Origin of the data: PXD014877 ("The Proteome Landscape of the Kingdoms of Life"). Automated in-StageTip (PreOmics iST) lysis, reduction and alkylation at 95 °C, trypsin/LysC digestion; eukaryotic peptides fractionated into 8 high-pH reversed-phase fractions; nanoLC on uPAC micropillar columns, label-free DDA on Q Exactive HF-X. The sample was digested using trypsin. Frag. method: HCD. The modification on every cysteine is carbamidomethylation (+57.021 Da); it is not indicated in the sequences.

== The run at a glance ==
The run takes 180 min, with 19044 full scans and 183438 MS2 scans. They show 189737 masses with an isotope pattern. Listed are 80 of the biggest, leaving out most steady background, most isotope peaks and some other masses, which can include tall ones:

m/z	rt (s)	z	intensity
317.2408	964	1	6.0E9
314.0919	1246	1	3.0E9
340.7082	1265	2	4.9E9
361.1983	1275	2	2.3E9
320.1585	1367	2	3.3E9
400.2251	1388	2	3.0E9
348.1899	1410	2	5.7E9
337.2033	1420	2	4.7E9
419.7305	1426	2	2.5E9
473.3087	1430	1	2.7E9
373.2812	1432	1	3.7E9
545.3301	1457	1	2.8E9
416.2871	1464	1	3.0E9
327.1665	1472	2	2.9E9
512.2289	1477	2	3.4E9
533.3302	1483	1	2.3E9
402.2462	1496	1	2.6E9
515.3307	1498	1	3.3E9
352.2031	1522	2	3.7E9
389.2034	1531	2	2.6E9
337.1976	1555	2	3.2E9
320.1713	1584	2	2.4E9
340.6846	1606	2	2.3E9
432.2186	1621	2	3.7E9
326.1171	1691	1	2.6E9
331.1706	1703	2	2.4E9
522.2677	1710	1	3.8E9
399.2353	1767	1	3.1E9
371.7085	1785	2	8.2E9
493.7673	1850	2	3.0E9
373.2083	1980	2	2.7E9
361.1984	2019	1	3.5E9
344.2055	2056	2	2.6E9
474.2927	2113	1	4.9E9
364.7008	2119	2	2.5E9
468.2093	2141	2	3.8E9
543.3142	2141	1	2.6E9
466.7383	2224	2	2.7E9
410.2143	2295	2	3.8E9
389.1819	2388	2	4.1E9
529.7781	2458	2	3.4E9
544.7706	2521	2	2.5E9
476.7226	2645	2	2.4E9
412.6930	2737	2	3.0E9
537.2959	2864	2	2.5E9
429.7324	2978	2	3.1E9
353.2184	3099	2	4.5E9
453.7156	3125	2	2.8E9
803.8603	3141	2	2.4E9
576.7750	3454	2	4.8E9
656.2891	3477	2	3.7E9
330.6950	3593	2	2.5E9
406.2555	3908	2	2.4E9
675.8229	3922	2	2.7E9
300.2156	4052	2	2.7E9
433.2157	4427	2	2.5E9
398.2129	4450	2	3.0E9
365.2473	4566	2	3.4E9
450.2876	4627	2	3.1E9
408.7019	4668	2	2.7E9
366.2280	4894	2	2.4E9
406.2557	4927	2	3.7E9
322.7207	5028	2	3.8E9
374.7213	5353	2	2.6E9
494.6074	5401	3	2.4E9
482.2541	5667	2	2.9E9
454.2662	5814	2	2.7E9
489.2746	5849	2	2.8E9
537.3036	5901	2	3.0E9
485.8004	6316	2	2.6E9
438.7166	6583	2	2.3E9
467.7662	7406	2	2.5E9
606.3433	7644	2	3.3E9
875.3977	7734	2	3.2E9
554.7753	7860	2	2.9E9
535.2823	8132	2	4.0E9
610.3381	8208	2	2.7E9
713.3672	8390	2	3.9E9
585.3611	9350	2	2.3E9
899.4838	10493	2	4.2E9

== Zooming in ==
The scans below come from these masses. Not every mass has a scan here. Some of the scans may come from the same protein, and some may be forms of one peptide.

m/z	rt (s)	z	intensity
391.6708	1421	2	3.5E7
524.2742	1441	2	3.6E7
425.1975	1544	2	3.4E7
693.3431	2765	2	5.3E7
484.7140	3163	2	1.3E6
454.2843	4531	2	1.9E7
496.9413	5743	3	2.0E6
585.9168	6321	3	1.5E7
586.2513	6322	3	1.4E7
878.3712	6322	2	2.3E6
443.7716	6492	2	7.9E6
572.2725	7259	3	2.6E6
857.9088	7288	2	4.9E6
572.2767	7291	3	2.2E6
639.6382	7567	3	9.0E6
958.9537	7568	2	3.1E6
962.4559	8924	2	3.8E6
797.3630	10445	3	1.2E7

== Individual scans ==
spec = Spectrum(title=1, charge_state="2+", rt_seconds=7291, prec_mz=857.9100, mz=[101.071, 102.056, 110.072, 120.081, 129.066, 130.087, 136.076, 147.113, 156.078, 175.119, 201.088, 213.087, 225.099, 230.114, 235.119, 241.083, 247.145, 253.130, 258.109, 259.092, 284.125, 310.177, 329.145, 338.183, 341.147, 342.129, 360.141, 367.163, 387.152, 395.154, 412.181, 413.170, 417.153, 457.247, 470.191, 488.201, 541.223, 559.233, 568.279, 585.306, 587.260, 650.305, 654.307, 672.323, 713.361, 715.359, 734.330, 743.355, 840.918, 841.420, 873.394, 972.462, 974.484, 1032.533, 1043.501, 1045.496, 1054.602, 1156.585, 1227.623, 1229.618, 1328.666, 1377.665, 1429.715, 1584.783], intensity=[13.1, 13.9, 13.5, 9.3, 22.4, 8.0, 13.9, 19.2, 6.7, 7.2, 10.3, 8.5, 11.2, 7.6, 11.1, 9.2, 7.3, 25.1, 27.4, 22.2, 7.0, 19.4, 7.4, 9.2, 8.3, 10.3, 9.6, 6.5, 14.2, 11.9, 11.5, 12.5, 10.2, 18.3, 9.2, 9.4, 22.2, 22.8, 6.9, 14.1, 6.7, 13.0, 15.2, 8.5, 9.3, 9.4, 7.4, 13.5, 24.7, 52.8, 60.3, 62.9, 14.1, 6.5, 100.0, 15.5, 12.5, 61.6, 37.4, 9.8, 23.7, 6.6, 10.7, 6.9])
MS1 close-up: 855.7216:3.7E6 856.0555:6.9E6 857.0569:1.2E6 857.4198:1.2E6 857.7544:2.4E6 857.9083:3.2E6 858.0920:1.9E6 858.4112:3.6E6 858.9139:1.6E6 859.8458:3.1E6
Peptide: GAEETALAVCQQFYK, probability 99%
Assignments:
- y1, 147.11
- y2, 310.18
- y3, 457.25
- y4, 585.31
- y5, 713.36
- y6, 873.39
- y7, 972.46
- y8, 1043.50
- y9, 1156.59
- y10, 1227.62
- y11, 1328.67
- b2, 129.07
- b3, 258.11
- b4, 387.15
- b5, 488.20
- b6, 559.23
- b7, 672.32
- b8, 743.36
- y1-17, 130.09
- y4-17, 568.28
- b5-18, 470.19
- b6-18, 541.22
- b7-18, 654.31
- a2, 101.07
- a3, 230.11
- a8, 715.36
- int. AE, 201.09
- int. EE-18, 241.08
- int. EE, 259.09
- int. EET-18, 342.13
- int. EET, 360.14
- int. CQQ, 417.15
- immonium E, 102.06
- immonium F, 120.08
- immonium Y, 136.08

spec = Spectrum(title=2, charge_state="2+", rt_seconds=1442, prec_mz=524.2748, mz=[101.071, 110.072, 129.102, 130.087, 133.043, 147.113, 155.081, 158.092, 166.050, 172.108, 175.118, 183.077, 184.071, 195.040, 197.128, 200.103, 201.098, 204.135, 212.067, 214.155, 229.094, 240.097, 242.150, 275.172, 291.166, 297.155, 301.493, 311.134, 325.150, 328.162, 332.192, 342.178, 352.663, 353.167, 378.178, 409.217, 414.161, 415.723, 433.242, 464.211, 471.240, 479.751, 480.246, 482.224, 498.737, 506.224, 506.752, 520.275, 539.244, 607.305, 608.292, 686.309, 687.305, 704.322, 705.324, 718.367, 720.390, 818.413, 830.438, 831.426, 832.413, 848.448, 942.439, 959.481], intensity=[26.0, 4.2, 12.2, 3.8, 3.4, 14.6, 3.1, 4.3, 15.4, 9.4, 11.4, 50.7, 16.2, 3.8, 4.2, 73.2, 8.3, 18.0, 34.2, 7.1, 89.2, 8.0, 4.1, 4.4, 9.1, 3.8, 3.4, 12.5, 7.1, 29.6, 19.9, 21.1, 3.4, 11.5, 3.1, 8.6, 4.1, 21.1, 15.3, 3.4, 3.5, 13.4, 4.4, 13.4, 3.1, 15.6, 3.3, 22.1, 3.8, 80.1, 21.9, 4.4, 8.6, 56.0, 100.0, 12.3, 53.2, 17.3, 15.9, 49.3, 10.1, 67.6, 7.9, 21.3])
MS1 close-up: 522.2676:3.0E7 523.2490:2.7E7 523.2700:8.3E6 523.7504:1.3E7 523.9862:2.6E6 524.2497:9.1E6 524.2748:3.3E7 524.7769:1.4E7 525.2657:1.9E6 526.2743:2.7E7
Peptide: AQQLSSTGAGK, probability 99%
Assignments:
- y1, 147.11
- y2, 204.14
- y3, 275.17
- y4, 332.19
- y5, 433.24
- y6, 520.28
- y7, 607.31
- y8, 720.39
- y9, 848.45
- b2, 200.10
- b3, 328.16
- y1-18, 129.10
- y1-17, 130.09
- y9-18, 830.44
- y9-17, 831.43
- y9-18^2, 415.72
- y10-17, 959.48
- y10-18^2, 479.75
- y10-17^2, 480.25
- b2-17, 183.08
- b3-17, 311.13
- a2, 172.11
- int. QL-28, 214.16
- int. QL, 242.15
- immonium Q, 101.07

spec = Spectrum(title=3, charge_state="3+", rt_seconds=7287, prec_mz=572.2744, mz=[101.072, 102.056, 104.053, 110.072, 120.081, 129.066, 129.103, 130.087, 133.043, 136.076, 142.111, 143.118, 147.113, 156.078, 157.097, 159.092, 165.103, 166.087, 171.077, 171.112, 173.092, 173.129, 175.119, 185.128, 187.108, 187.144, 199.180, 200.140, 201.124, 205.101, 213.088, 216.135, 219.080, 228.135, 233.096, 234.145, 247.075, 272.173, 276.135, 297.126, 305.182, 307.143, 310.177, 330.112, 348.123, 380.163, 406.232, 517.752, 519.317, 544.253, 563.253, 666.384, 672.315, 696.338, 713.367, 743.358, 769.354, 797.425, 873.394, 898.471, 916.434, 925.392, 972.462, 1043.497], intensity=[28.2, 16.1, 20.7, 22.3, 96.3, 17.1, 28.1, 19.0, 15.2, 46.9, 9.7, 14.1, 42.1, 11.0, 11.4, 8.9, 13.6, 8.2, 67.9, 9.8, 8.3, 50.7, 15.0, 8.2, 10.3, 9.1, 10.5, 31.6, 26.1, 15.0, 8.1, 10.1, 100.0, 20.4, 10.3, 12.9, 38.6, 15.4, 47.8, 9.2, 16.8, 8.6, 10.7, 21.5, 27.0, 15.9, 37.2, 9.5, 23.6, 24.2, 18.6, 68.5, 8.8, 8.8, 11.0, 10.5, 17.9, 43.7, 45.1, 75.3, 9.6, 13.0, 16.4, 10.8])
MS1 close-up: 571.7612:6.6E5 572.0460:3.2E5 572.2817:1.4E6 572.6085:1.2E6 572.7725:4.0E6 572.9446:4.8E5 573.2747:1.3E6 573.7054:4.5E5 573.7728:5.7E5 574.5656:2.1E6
Same neutral mass as scan 1, in a different charge state and at about the same time. Shared peaks include that scan's b7, b8, y1, y2, y5, y6, y7 and y8.
Peptide: GAEETALAVCQQFYK, probability 99%
Assignments:
- y1, 147.11
- y2, 310.18
- y5, 713.37
- y6, 873.39
- y7, 972.46
- y8, 1043.50
- b2, 129.07
- b7, 672.32
- b8, 743.36
- y1-18, 129.10
- y1-17, 130.09
- y5-17, 696.34
- a2, 101.07
- immonium E, 102.06
- immonium F, 120.08
- immonium C(cam), 133.04
- immonium Y, 136.08
Probable second peptide in the scan: DMTMFITASK, 2+, precursor 572.77. Ions: y2 234.15, b2 247.08, y3 305.18, b3 348.12, y4 406.23, y5 519.32, y6 666.38, y7 797.43, y8 898.47

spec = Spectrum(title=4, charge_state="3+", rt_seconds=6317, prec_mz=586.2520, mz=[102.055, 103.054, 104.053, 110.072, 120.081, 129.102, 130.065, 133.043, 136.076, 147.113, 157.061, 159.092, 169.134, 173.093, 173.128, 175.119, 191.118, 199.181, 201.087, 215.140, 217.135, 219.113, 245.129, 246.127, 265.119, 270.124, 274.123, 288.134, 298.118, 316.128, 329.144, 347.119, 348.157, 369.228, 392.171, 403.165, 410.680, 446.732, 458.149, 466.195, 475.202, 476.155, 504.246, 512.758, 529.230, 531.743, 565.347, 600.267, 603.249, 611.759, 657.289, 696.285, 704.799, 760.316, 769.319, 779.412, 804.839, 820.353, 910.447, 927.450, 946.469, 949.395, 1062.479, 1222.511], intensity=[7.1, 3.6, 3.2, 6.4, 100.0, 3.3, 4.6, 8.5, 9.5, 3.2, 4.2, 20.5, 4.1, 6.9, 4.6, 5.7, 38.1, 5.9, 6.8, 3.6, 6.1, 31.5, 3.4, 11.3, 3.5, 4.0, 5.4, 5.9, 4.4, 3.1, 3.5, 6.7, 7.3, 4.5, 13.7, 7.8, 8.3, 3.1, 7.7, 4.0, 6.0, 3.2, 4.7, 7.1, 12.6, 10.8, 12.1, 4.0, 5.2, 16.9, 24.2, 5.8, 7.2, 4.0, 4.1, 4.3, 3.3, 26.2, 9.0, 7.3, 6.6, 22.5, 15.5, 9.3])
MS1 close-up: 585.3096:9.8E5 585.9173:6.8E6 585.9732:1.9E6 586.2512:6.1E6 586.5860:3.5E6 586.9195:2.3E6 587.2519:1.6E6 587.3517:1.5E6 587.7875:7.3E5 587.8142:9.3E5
Peptide: FAEWCLEYGAHGCR via the M+1 peak, probability 99%
Assignments:
- y1, 175.12
- y3, 392.17
- y4, 529.23
- y4^2, 265.12
- y5, 600.27
- y6, 657.29
- y6^2, 329.14
- y7, 820.35
- y7^2, 410.68
- y8, 949.40
- y8^2, 475.20
- y9, 1062.48
- y9^2, 531.74
- y10, 1222.51
- y10^2, 611.76
- y11^2, 704.80
- y12^2, 769.32
- y13^2, 804.84
- b2, 219.11
- b3, 348.16
- y8-18^2, 466.20
- y10-17^2, 603.25
- y11-17^2, 696.29
- y12-18^2, 760.32
- a2, 191.12
- int. AE-28, 173.09
- int. AE, 201.09
- int. CL-28, 246.13
- int. CL, 274.12
- int. EW-28, 288.13
- int. EW-18, 298.12
- int. EW, 316.13
- int. WC, 347.12
- int. CLE, 403.17
- immonium E, 102.06
- immonium H, 110.07
- immonium F, 120.08
- immonium C(cam), 133.04
- immonium Y, 136.08
- immonium W, 159.09

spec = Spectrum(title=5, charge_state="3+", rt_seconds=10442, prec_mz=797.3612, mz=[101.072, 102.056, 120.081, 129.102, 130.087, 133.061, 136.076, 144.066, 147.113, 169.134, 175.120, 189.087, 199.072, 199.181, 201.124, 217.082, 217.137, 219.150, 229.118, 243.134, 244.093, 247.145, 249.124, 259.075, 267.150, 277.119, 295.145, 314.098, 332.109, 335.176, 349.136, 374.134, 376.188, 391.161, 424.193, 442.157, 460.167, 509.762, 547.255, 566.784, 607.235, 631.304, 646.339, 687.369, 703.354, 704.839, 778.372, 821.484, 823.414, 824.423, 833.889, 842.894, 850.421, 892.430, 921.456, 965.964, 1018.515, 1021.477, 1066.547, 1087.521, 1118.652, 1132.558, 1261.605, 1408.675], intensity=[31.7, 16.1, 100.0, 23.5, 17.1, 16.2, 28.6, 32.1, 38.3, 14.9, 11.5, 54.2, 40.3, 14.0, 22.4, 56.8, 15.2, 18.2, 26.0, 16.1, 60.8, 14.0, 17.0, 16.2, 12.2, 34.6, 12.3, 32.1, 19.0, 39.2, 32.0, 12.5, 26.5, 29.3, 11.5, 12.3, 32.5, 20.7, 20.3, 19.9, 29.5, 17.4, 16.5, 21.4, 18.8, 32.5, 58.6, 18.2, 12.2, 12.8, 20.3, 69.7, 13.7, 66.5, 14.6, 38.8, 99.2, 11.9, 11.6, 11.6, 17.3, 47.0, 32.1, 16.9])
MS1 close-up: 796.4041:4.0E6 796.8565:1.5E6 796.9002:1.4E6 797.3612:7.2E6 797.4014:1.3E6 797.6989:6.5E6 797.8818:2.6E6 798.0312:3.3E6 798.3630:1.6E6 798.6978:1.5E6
Peptide: DTDQFVEFFENPAFRPDGMK, probability 99%
Assignments:
- y1, 147.11
- y3, 335.18
- y5, 547.26
- y6, 703.35
- y7, 850.42
- y8, 921.46
- y9, 1018.52
- y9^2, 509.76
- y10, 1132.56
- y10^2, 566.78
- y11, 1261.61
- y11^2, 631.30
- y12, 1408.68
- y12^2, 704.84
- y13^2, 778.37
- y14^2, 842.89
- y15^2, 892.43
- y16^2, 965.96
- b2, 217.08
- b3, 332.11
- b4, 460.17
- b5, 607.24
- y1-18, 129.10
- y1-17, 130.09
- y14-18^2, 833.89
- y17-17^2, 1021.48
- b2-18, 199.07
- b3-18, 314.10
- b4-18, 442.16
- a2, 189.09
- int. VE-28, 201.12
- int. FV-28, 219.15
- int. VE, 229.12
- int. DQ, 244.09
- int. FV, 247.15
- int. EF-28, 249.12
- int. FF-28, 267.15
- int. EF, 277.12
- int. FF, 295.15
- int. FVE, 376.19
- int. DQF, 391.16
- immonium Q, 101.07
- immonium E, 102.06
- immonium F, 120.08

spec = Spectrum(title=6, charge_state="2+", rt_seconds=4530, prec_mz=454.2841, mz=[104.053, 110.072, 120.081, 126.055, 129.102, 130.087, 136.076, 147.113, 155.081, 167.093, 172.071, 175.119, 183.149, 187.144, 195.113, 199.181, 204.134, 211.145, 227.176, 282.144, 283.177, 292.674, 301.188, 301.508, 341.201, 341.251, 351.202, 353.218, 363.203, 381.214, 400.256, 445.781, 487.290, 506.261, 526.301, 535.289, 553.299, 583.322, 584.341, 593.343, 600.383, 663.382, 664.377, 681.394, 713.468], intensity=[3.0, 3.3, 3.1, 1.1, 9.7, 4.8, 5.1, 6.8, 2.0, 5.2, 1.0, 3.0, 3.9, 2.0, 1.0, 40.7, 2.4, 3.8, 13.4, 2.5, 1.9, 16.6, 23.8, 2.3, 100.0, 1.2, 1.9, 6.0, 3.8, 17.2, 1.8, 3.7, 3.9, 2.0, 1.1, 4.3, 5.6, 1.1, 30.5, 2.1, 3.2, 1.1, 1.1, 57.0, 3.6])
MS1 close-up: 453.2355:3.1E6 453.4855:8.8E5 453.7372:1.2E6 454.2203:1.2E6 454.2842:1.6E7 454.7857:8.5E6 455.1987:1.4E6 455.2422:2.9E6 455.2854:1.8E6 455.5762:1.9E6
Peptide: ILPPSVPGK, probability 99%
Assignments:
- y1, 147.11
- y2, 204.13
- y3, 301.19
- y4, 400.26
- y5, 487.29
- y6, 584.34
- y6^2, 292.67
- y7, 681.39
- y7^2, 341.20
- b2, 227.18
- y1-18, 129.10
- y1-17, 130.09
- y3-18, 283.18
- y7-18, 663.38
- a2, 199.18
- int. PG, 155.08
- int. LP-28, 183.15
- int. PP, 195.11
- int. LP, 211.15
- int. PPS, 282.14
- int. PPSV, 381.21
- int. PPSVPG, 535.29

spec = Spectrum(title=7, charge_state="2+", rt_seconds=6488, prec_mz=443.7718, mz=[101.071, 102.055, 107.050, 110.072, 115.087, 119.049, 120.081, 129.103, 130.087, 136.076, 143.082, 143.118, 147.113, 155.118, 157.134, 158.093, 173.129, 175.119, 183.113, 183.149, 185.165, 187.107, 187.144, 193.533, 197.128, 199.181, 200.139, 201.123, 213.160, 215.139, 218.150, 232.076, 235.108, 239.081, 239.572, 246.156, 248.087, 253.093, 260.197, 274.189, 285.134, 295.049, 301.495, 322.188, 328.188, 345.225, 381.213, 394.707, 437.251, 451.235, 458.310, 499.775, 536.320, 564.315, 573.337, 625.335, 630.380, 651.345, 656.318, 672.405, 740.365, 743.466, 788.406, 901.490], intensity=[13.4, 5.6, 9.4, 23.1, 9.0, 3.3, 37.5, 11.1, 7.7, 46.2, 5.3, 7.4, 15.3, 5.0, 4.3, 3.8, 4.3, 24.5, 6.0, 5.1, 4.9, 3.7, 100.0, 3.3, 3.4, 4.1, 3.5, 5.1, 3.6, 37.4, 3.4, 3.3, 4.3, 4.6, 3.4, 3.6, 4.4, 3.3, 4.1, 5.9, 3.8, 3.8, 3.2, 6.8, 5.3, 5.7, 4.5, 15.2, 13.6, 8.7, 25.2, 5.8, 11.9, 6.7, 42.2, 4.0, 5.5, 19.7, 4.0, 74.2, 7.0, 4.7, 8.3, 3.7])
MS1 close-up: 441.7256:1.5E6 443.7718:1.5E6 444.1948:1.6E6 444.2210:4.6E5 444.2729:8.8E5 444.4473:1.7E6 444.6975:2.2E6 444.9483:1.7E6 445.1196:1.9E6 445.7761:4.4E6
Peptide: TLVDLVAR, probability 99%
Assignments:
- y1, 175.12
- y2, 246.16
- y3, 345.23
- y4, 458.31
- y5, 573.34
- y6, 672.41
- b2, 215.14
- y1-17, 158.09
- b2-18, 197.13
- a2, 187.14
- int. LV-28, 185.17
- int. LV, 213.16
- int. LVD, 328.19

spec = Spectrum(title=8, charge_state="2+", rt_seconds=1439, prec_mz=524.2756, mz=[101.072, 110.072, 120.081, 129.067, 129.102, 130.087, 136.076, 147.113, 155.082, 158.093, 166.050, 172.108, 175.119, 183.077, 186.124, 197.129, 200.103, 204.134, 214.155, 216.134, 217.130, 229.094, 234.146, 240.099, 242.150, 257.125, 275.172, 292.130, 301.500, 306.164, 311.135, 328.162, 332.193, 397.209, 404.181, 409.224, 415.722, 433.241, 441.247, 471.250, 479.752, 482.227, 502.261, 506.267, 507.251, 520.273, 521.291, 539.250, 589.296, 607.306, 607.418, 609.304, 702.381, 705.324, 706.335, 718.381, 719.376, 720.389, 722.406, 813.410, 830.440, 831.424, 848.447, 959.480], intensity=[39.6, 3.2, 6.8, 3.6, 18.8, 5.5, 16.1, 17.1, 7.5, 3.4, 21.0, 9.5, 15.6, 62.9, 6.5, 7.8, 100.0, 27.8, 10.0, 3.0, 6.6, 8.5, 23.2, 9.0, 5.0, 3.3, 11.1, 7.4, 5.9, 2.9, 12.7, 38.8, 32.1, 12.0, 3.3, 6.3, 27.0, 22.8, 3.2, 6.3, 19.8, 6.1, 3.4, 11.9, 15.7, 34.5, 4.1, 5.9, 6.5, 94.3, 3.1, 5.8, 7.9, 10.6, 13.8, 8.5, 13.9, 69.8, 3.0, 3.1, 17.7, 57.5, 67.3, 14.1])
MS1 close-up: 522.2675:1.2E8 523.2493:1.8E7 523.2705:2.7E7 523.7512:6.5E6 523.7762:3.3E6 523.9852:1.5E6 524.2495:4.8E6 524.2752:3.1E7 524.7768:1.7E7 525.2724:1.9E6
The same precursor as scan 2 and at about the same time. The peaks in common include scan 2's y2, y3, y4, y5, y6, y7, y8 and y9.
Peptide: AQQLSSTGAGK, probability 99%
Assignments:
- y1, 147.11
- y2, 204.13
- y3, 275.17
- y4, 332.19
- y5, 433.24
- y6, 520.27
- y7, 607.31
- y8, 720.39
- y9, 848.45
- b2, 200.10
- b3, 328.16
- b4, 441.25
- y1-18, 129.10
- y1-17, 130.09
- y2-18, 186.12
- y6-18, 502.26
- y7-18, 589.30
- y8-18, 702.38
- y9-18, 830.44
- y9-17, 831.42
- y9-18^2, 415.72
- y10-17, 959.48
- y10-18^2, 479.75
- b2-17, 183.08
- b3-17, 311.14
- a2, 172.11
- int. GA, 129.07
- int. QL-28, 214.16
- int. QL, 242.15
- int. QQ, 257.13
- immonium Q, 101.07

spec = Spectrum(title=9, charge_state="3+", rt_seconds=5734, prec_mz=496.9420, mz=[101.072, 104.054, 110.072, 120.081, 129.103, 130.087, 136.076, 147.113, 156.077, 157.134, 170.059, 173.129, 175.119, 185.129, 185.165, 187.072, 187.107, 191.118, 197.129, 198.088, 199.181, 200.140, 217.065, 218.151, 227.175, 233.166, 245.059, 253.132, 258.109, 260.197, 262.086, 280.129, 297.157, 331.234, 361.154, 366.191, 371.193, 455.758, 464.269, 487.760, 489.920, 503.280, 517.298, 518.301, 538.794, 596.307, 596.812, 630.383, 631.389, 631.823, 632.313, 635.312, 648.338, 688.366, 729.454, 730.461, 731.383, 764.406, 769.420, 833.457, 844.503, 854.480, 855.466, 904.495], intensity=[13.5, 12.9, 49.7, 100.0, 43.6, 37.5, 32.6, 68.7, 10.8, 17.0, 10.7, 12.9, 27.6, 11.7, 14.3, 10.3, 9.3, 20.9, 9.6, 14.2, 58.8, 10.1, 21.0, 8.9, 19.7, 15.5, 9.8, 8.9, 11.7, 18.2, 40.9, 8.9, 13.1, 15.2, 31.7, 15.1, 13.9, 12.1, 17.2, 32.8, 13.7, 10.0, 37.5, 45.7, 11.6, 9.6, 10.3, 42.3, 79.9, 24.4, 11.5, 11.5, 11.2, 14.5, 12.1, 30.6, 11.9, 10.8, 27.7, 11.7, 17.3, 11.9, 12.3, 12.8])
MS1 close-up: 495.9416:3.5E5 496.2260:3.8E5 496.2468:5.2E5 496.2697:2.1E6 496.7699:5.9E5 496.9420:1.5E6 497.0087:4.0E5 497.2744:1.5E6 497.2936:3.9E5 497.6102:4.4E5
Peptide: no confident match
A peptide near this m/z would explain some peaks: M[+15.9949]NVLADALK, 2+, precursor 495.77. Ions: y1 147.11, y2 260.20, b2 262.09, y3 331.23, b3 361.15, y5 517.30, y6 630.38, y7 729.45

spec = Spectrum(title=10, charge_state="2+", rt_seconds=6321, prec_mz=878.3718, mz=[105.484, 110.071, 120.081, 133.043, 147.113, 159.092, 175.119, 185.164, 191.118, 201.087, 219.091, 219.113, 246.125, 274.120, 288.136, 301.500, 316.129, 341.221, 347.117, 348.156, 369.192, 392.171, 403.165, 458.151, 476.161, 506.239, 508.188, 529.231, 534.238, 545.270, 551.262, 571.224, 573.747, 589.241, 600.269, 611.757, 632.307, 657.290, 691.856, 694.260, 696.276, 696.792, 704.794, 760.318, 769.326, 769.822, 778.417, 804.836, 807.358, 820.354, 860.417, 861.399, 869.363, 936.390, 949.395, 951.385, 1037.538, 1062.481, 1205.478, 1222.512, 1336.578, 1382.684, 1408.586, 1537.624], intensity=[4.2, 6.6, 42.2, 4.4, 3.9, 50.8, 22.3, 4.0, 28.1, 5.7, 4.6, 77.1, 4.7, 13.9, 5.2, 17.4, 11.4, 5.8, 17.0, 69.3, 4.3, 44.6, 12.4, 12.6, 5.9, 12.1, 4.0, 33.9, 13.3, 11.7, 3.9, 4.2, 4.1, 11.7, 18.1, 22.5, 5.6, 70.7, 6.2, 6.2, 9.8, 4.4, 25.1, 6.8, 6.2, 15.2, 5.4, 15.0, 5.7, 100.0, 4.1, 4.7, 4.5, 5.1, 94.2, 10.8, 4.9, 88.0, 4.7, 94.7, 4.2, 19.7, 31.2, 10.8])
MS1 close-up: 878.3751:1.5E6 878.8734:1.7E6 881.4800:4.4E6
Peptide: FAEWCLEYGAHGCR, probability 99%
Assignments:
- y1, 175.12
- y3, 392.17
- y4, 529.23
- y5, 600.27
- y6, 657.29
- y7, 820.35
- y8, 949.40
- y9, 1062.48
- y10, 1222.51
- y10^2, 611.76
- y11, 1408.59
- y11^2, 704.79
- y12, 1537.62
- y12^2, 769.33
- y13^2, 804.84
- b2, 219.11
- b3, 348.16
- b4, 534.24
- b5, 694.26
- b6, 807.36
- b7, 936.39
- y10-17, 1205.48
- y12-18^2, 760.32
- a2, 191.12
- a4, 506.24
- parent-18^2, 869.36
- int. AE, 201.09
- int. CL-28, 246.13
- int. CL, 274.12
- int. EW-28, 288.14
- int. EW, 316.13
- int. WC, 347.12
- int. CLE, 403.17
- int. EWC-18, 458.15
- int. EWC, 476.16
- int. EWCL, 589.24
- immonium H, 110.07
- immonium F, 120.08
- immonium C(cam), 133.04
- immonium W, 159.09

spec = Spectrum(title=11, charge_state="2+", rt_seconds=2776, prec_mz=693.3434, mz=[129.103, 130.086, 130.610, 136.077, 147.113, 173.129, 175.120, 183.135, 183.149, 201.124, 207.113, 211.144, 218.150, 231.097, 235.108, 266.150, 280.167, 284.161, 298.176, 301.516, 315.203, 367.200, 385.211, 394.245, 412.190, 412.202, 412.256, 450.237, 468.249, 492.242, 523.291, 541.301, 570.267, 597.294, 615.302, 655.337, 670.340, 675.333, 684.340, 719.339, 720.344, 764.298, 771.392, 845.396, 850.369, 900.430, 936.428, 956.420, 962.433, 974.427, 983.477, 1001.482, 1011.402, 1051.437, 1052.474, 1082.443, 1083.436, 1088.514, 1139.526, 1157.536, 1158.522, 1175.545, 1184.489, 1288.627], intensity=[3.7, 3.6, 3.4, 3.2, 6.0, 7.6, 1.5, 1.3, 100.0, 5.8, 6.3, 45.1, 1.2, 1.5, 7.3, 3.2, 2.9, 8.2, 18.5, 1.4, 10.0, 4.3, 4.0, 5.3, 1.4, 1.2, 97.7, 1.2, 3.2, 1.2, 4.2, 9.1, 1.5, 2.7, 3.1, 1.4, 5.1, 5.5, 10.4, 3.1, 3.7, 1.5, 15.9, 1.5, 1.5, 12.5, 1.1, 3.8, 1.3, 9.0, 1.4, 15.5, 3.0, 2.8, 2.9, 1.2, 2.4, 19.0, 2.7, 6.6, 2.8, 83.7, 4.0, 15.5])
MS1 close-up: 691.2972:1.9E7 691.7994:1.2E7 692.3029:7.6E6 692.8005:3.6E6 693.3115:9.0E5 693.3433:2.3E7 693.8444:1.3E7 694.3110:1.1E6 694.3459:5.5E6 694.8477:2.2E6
Peptide: PLSSTETEEPPAK, probability 99%
Assignments:
- y1, 147.11
- y2, 218.15
- y3, 315.20
- y4, 412.26
- y5, 541.30
- y6, 670.34
- y7, 771.39
- y8, 900.43
- y9, 1001.48
- y10, 1088.51
- y11, 1175.55
- y12, 1288.63
- b2, 211.14
- b3, 298.18
- b4, 385.21
- b6, 615.30
- b8, 845.40
- b9, 974.43
- y1-18, 129.10
- y1-17, 130.09
- y2-17, 201.12
- y4-18, 394.25
- y5-18, 523.29
- y9-18, 983.48
- y9-18^2, 492.24
- y11-18, 1157.54
- y11-17, 1158.52
- b3-18, 280.17
- b4-18, 367.20
- b5-18, 468.25
- b6-18, 597.29
- b9-18, 956.42
- a2, 183.15
- parent-18^2, 684.34
- int. TE, 231.10
- int. PPA, 266.15

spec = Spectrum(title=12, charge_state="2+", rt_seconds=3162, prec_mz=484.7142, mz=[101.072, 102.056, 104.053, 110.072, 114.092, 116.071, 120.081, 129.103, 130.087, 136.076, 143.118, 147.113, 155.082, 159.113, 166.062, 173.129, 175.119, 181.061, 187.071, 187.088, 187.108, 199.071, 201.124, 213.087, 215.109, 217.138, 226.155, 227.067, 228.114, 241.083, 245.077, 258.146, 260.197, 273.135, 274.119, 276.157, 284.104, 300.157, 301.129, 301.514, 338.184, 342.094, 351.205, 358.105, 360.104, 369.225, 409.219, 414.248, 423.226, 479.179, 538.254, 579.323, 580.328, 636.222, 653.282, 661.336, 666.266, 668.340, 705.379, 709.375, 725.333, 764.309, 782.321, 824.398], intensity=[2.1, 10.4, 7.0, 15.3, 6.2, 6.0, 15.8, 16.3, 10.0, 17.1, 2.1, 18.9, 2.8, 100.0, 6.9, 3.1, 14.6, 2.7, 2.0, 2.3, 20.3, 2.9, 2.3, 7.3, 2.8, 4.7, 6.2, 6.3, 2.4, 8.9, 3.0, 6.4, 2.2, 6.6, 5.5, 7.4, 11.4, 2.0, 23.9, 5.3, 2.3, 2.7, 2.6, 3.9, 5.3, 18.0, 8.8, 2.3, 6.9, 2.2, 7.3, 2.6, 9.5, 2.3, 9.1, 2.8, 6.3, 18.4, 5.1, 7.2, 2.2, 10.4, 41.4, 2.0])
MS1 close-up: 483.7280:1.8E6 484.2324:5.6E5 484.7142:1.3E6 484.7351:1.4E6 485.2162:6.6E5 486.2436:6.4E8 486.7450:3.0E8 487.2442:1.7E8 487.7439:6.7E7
Peptide: SVEDDFEK, probability 99%
Assignments:
- y1, 147.11
- y2, 276.16
- y3, 423.23
- y4, 538.25
- y5, 653.28
- y6, 782.32
- b2, 187.11
- y1-18, 129.10
- y1-17, 130.09
- y2-18, 258.15
- y6-18, 764.31
- a2, 159.11
- int. ED-18, 227.07
- int. ED, 245.08
- int. EDD-18, 342.09
- int. EDD, 360.10
- immonium E, 102.06
- immonium F, 120.08

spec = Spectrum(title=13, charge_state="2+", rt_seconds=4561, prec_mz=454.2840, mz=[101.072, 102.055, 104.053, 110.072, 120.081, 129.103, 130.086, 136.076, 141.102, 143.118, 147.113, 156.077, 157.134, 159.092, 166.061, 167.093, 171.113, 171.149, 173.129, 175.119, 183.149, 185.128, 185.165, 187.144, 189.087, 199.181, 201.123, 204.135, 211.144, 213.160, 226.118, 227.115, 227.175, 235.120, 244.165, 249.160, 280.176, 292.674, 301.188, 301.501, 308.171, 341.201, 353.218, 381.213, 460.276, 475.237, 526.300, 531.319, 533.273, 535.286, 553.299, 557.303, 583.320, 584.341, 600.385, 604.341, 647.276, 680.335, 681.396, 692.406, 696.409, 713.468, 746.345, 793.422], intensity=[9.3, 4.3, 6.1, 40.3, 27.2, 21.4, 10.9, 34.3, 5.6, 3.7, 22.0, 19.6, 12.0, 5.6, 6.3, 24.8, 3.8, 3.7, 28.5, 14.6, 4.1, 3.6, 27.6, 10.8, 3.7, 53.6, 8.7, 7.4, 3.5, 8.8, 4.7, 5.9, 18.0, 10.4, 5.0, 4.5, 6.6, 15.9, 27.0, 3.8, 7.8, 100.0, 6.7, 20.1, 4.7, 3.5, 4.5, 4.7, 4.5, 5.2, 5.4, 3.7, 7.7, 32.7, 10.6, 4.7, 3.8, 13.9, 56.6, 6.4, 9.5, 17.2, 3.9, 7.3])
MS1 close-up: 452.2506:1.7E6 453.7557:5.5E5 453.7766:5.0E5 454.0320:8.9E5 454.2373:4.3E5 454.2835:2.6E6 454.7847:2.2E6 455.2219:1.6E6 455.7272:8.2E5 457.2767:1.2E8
Same precursor as scan 6. Recurring here: that scan's b2, y1, y2, y3, y6, y6^2, y7 and y7^2.
Peptide: ILPPSVPGK, probability 95%
Assignments:
- y1, 147.11
- y2, 204.14
- y3, 301.19
- y6, 584.34
- y6^2, 292.67
- y7, 681.40
- y7^2, 341.20
- b2, 227.18
- y1-18, 129.10
- y1-17, 130.09
- a2, 199.18
- int. PPSV, 381.21
- int. PPSVPG, 535.29

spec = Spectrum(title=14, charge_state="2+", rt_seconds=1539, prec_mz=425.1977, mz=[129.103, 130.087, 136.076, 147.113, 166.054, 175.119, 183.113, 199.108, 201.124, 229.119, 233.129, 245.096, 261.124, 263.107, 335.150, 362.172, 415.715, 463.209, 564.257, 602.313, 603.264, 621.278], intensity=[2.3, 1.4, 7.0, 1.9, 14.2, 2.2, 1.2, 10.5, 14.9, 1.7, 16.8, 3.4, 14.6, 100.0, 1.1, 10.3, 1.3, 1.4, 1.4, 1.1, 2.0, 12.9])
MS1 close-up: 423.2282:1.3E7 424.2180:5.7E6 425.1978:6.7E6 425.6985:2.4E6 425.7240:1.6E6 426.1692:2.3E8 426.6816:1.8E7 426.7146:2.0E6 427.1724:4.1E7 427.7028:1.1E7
Peptide: DLGTQCR, probability 65%; LDGTQCR, probability 25%
Assignments for the first candidate:
- y1, 175.12
- y2, 335.15
- y3, 463.21
- y4, 564.26
- y5, 621.28
- b2, 229.12
- y5-18, 603.26
- a2, 201.12

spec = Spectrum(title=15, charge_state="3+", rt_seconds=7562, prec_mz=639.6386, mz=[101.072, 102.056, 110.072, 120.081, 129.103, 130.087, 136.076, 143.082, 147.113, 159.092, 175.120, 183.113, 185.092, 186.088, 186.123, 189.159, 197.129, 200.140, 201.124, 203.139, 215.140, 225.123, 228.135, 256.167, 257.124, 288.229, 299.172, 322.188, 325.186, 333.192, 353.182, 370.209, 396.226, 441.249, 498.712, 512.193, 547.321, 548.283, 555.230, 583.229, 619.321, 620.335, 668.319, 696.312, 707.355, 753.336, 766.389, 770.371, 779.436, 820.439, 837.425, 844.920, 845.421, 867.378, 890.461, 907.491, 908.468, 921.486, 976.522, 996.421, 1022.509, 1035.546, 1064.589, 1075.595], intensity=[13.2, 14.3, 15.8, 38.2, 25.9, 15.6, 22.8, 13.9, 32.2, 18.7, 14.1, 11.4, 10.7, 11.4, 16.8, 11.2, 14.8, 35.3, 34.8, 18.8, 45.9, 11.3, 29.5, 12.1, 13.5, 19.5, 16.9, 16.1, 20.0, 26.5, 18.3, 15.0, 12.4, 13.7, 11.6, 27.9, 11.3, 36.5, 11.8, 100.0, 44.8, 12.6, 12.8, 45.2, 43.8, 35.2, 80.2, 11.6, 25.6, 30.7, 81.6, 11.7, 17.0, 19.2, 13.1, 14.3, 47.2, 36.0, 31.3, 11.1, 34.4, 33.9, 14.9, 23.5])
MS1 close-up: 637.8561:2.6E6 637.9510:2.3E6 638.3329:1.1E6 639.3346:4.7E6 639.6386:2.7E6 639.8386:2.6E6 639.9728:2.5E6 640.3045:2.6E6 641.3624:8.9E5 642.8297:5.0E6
Peptide: HCE[+14.0157]AALGNETICTLWK, probability 85%
Assignments:
- y1, 147.11
- y2, 333.19
- y4, 547.32
- y5, 707.36
- y6, 820.44
- y7, 921.49
- b4, 512.19
- b5, 583.23
- b6, 696.31
- b7, 753.34
- b8, 867.38
- b9, 996.42
- b9^2, 498.71
- y1-18, 129.10
- y1-17, 130.09
- a5, 555.23
- a6, 668.32
- int. AAL, 256.17
- immonium E, 102.06
- immonium H, 110.07
- immonium W, 159.09

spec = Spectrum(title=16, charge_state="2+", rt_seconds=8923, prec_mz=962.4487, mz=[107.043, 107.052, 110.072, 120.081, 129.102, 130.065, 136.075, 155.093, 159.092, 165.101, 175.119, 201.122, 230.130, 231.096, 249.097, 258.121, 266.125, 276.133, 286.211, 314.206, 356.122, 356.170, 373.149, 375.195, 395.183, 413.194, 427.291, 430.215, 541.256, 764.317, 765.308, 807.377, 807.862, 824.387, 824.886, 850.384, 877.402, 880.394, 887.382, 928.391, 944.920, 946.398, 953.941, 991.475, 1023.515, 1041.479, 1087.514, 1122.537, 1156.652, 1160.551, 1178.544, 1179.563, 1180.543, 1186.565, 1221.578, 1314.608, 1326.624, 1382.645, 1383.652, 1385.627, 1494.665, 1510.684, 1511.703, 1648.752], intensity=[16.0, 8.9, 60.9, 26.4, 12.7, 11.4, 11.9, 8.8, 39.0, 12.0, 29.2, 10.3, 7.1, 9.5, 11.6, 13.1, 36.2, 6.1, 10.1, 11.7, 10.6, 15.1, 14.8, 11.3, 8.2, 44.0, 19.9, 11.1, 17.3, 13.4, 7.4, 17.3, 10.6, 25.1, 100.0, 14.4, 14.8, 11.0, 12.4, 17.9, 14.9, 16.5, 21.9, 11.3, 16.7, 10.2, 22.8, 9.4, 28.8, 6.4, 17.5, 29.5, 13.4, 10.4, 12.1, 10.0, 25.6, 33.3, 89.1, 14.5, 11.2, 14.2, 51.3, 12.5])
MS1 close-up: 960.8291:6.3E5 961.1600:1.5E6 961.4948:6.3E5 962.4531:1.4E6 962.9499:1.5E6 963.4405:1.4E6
Peptide: FQHQGFGMLLMEEAER via the M+1 peak, probability 98%
Assignments:
- y1, 175.12
- y3, 375.20
- y6, 764.32
- y7, 877.40
- y10, 1178.54
- y12, 1382.65
- y13, 1510.68
- y14^2, 824.39
- b2, 276.13
- b3, 413.19
- b4, 541.26
- y10-18, 1160.55
- b2-18, 258.12
- b3-18, 395.18
- immonium H, 110.07
- immonium F, 120.08
- y14^2 isotope, 824.89
- y12 isotope, 1383.65

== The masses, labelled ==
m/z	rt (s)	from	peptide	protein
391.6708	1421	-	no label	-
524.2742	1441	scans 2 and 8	AQQLSSTGAGK	ZC3H11A
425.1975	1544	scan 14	DLGTQCR (uncertain)	ELP3, if the peptide is right
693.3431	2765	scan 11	PLSSTETEEPPAK	ZC3H11A
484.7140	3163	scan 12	SVEDDFEK	ZC3H11A (or a close relative)
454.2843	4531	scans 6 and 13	ILPPSVPGK	ZC3H11A
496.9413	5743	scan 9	no label	-
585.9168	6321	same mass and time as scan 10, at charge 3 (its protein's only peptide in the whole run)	FAEWCLEYGAHGCR	LANCL2 (rests on one peptide)
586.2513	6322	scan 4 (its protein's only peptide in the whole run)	FAEWCLEYGAHGCR via the M+1 peak	LANCL2 (rests on one peptide)
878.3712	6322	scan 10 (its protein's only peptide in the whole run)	FAEWCLEYGAHGCR	LANCL2 (rests on one peptide)
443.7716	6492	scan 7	TLVDLVAR	ELP3
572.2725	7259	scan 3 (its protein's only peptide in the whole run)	GAEETALAVCQQFYK	MCOLN3 (rests on one peptide)
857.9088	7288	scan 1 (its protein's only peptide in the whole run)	GAEETALAVCQQFYK	MCOLN3 (rests on one peptide)
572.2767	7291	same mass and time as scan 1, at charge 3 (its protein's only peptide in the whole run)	GAEETALAVCQQFYK	MCOLN3 (rests on one peptide)
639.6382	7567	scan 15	HCE[+14.0157]AALGNETICTLWK	ZC3H11A
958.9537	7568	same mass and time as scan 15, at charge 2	HCE[+14.0157]AALGNETICTLWK	ZC3H11A
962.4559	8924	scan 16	FQHQGFGMLLMEEAER via the M+1 peak	ELP3
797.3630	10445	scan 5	DTDQFVEFFENPAFRPDGMK	ELP3

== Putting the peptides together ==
- Scans 2, 6, 8, 11, 12, 13 and 15: 5 peptides of Zinc finger CCCH domain-containing protein 11A (ZC3H11A, Q5ZJJ1). These scans cover residues 26-41, 415-423, 597-609, 667-677 and 681-688 of its 723 residues. 1 of the peptides could also come from a close relative.
- Scans 5, 7 and 16: 3 peptides of Elongator complex protein 3 (ELP3, Q5ZHS1). These scans cover residues 296-315, 343-350 and 491-506 of its 546 residues. Scan 14 may belong here too.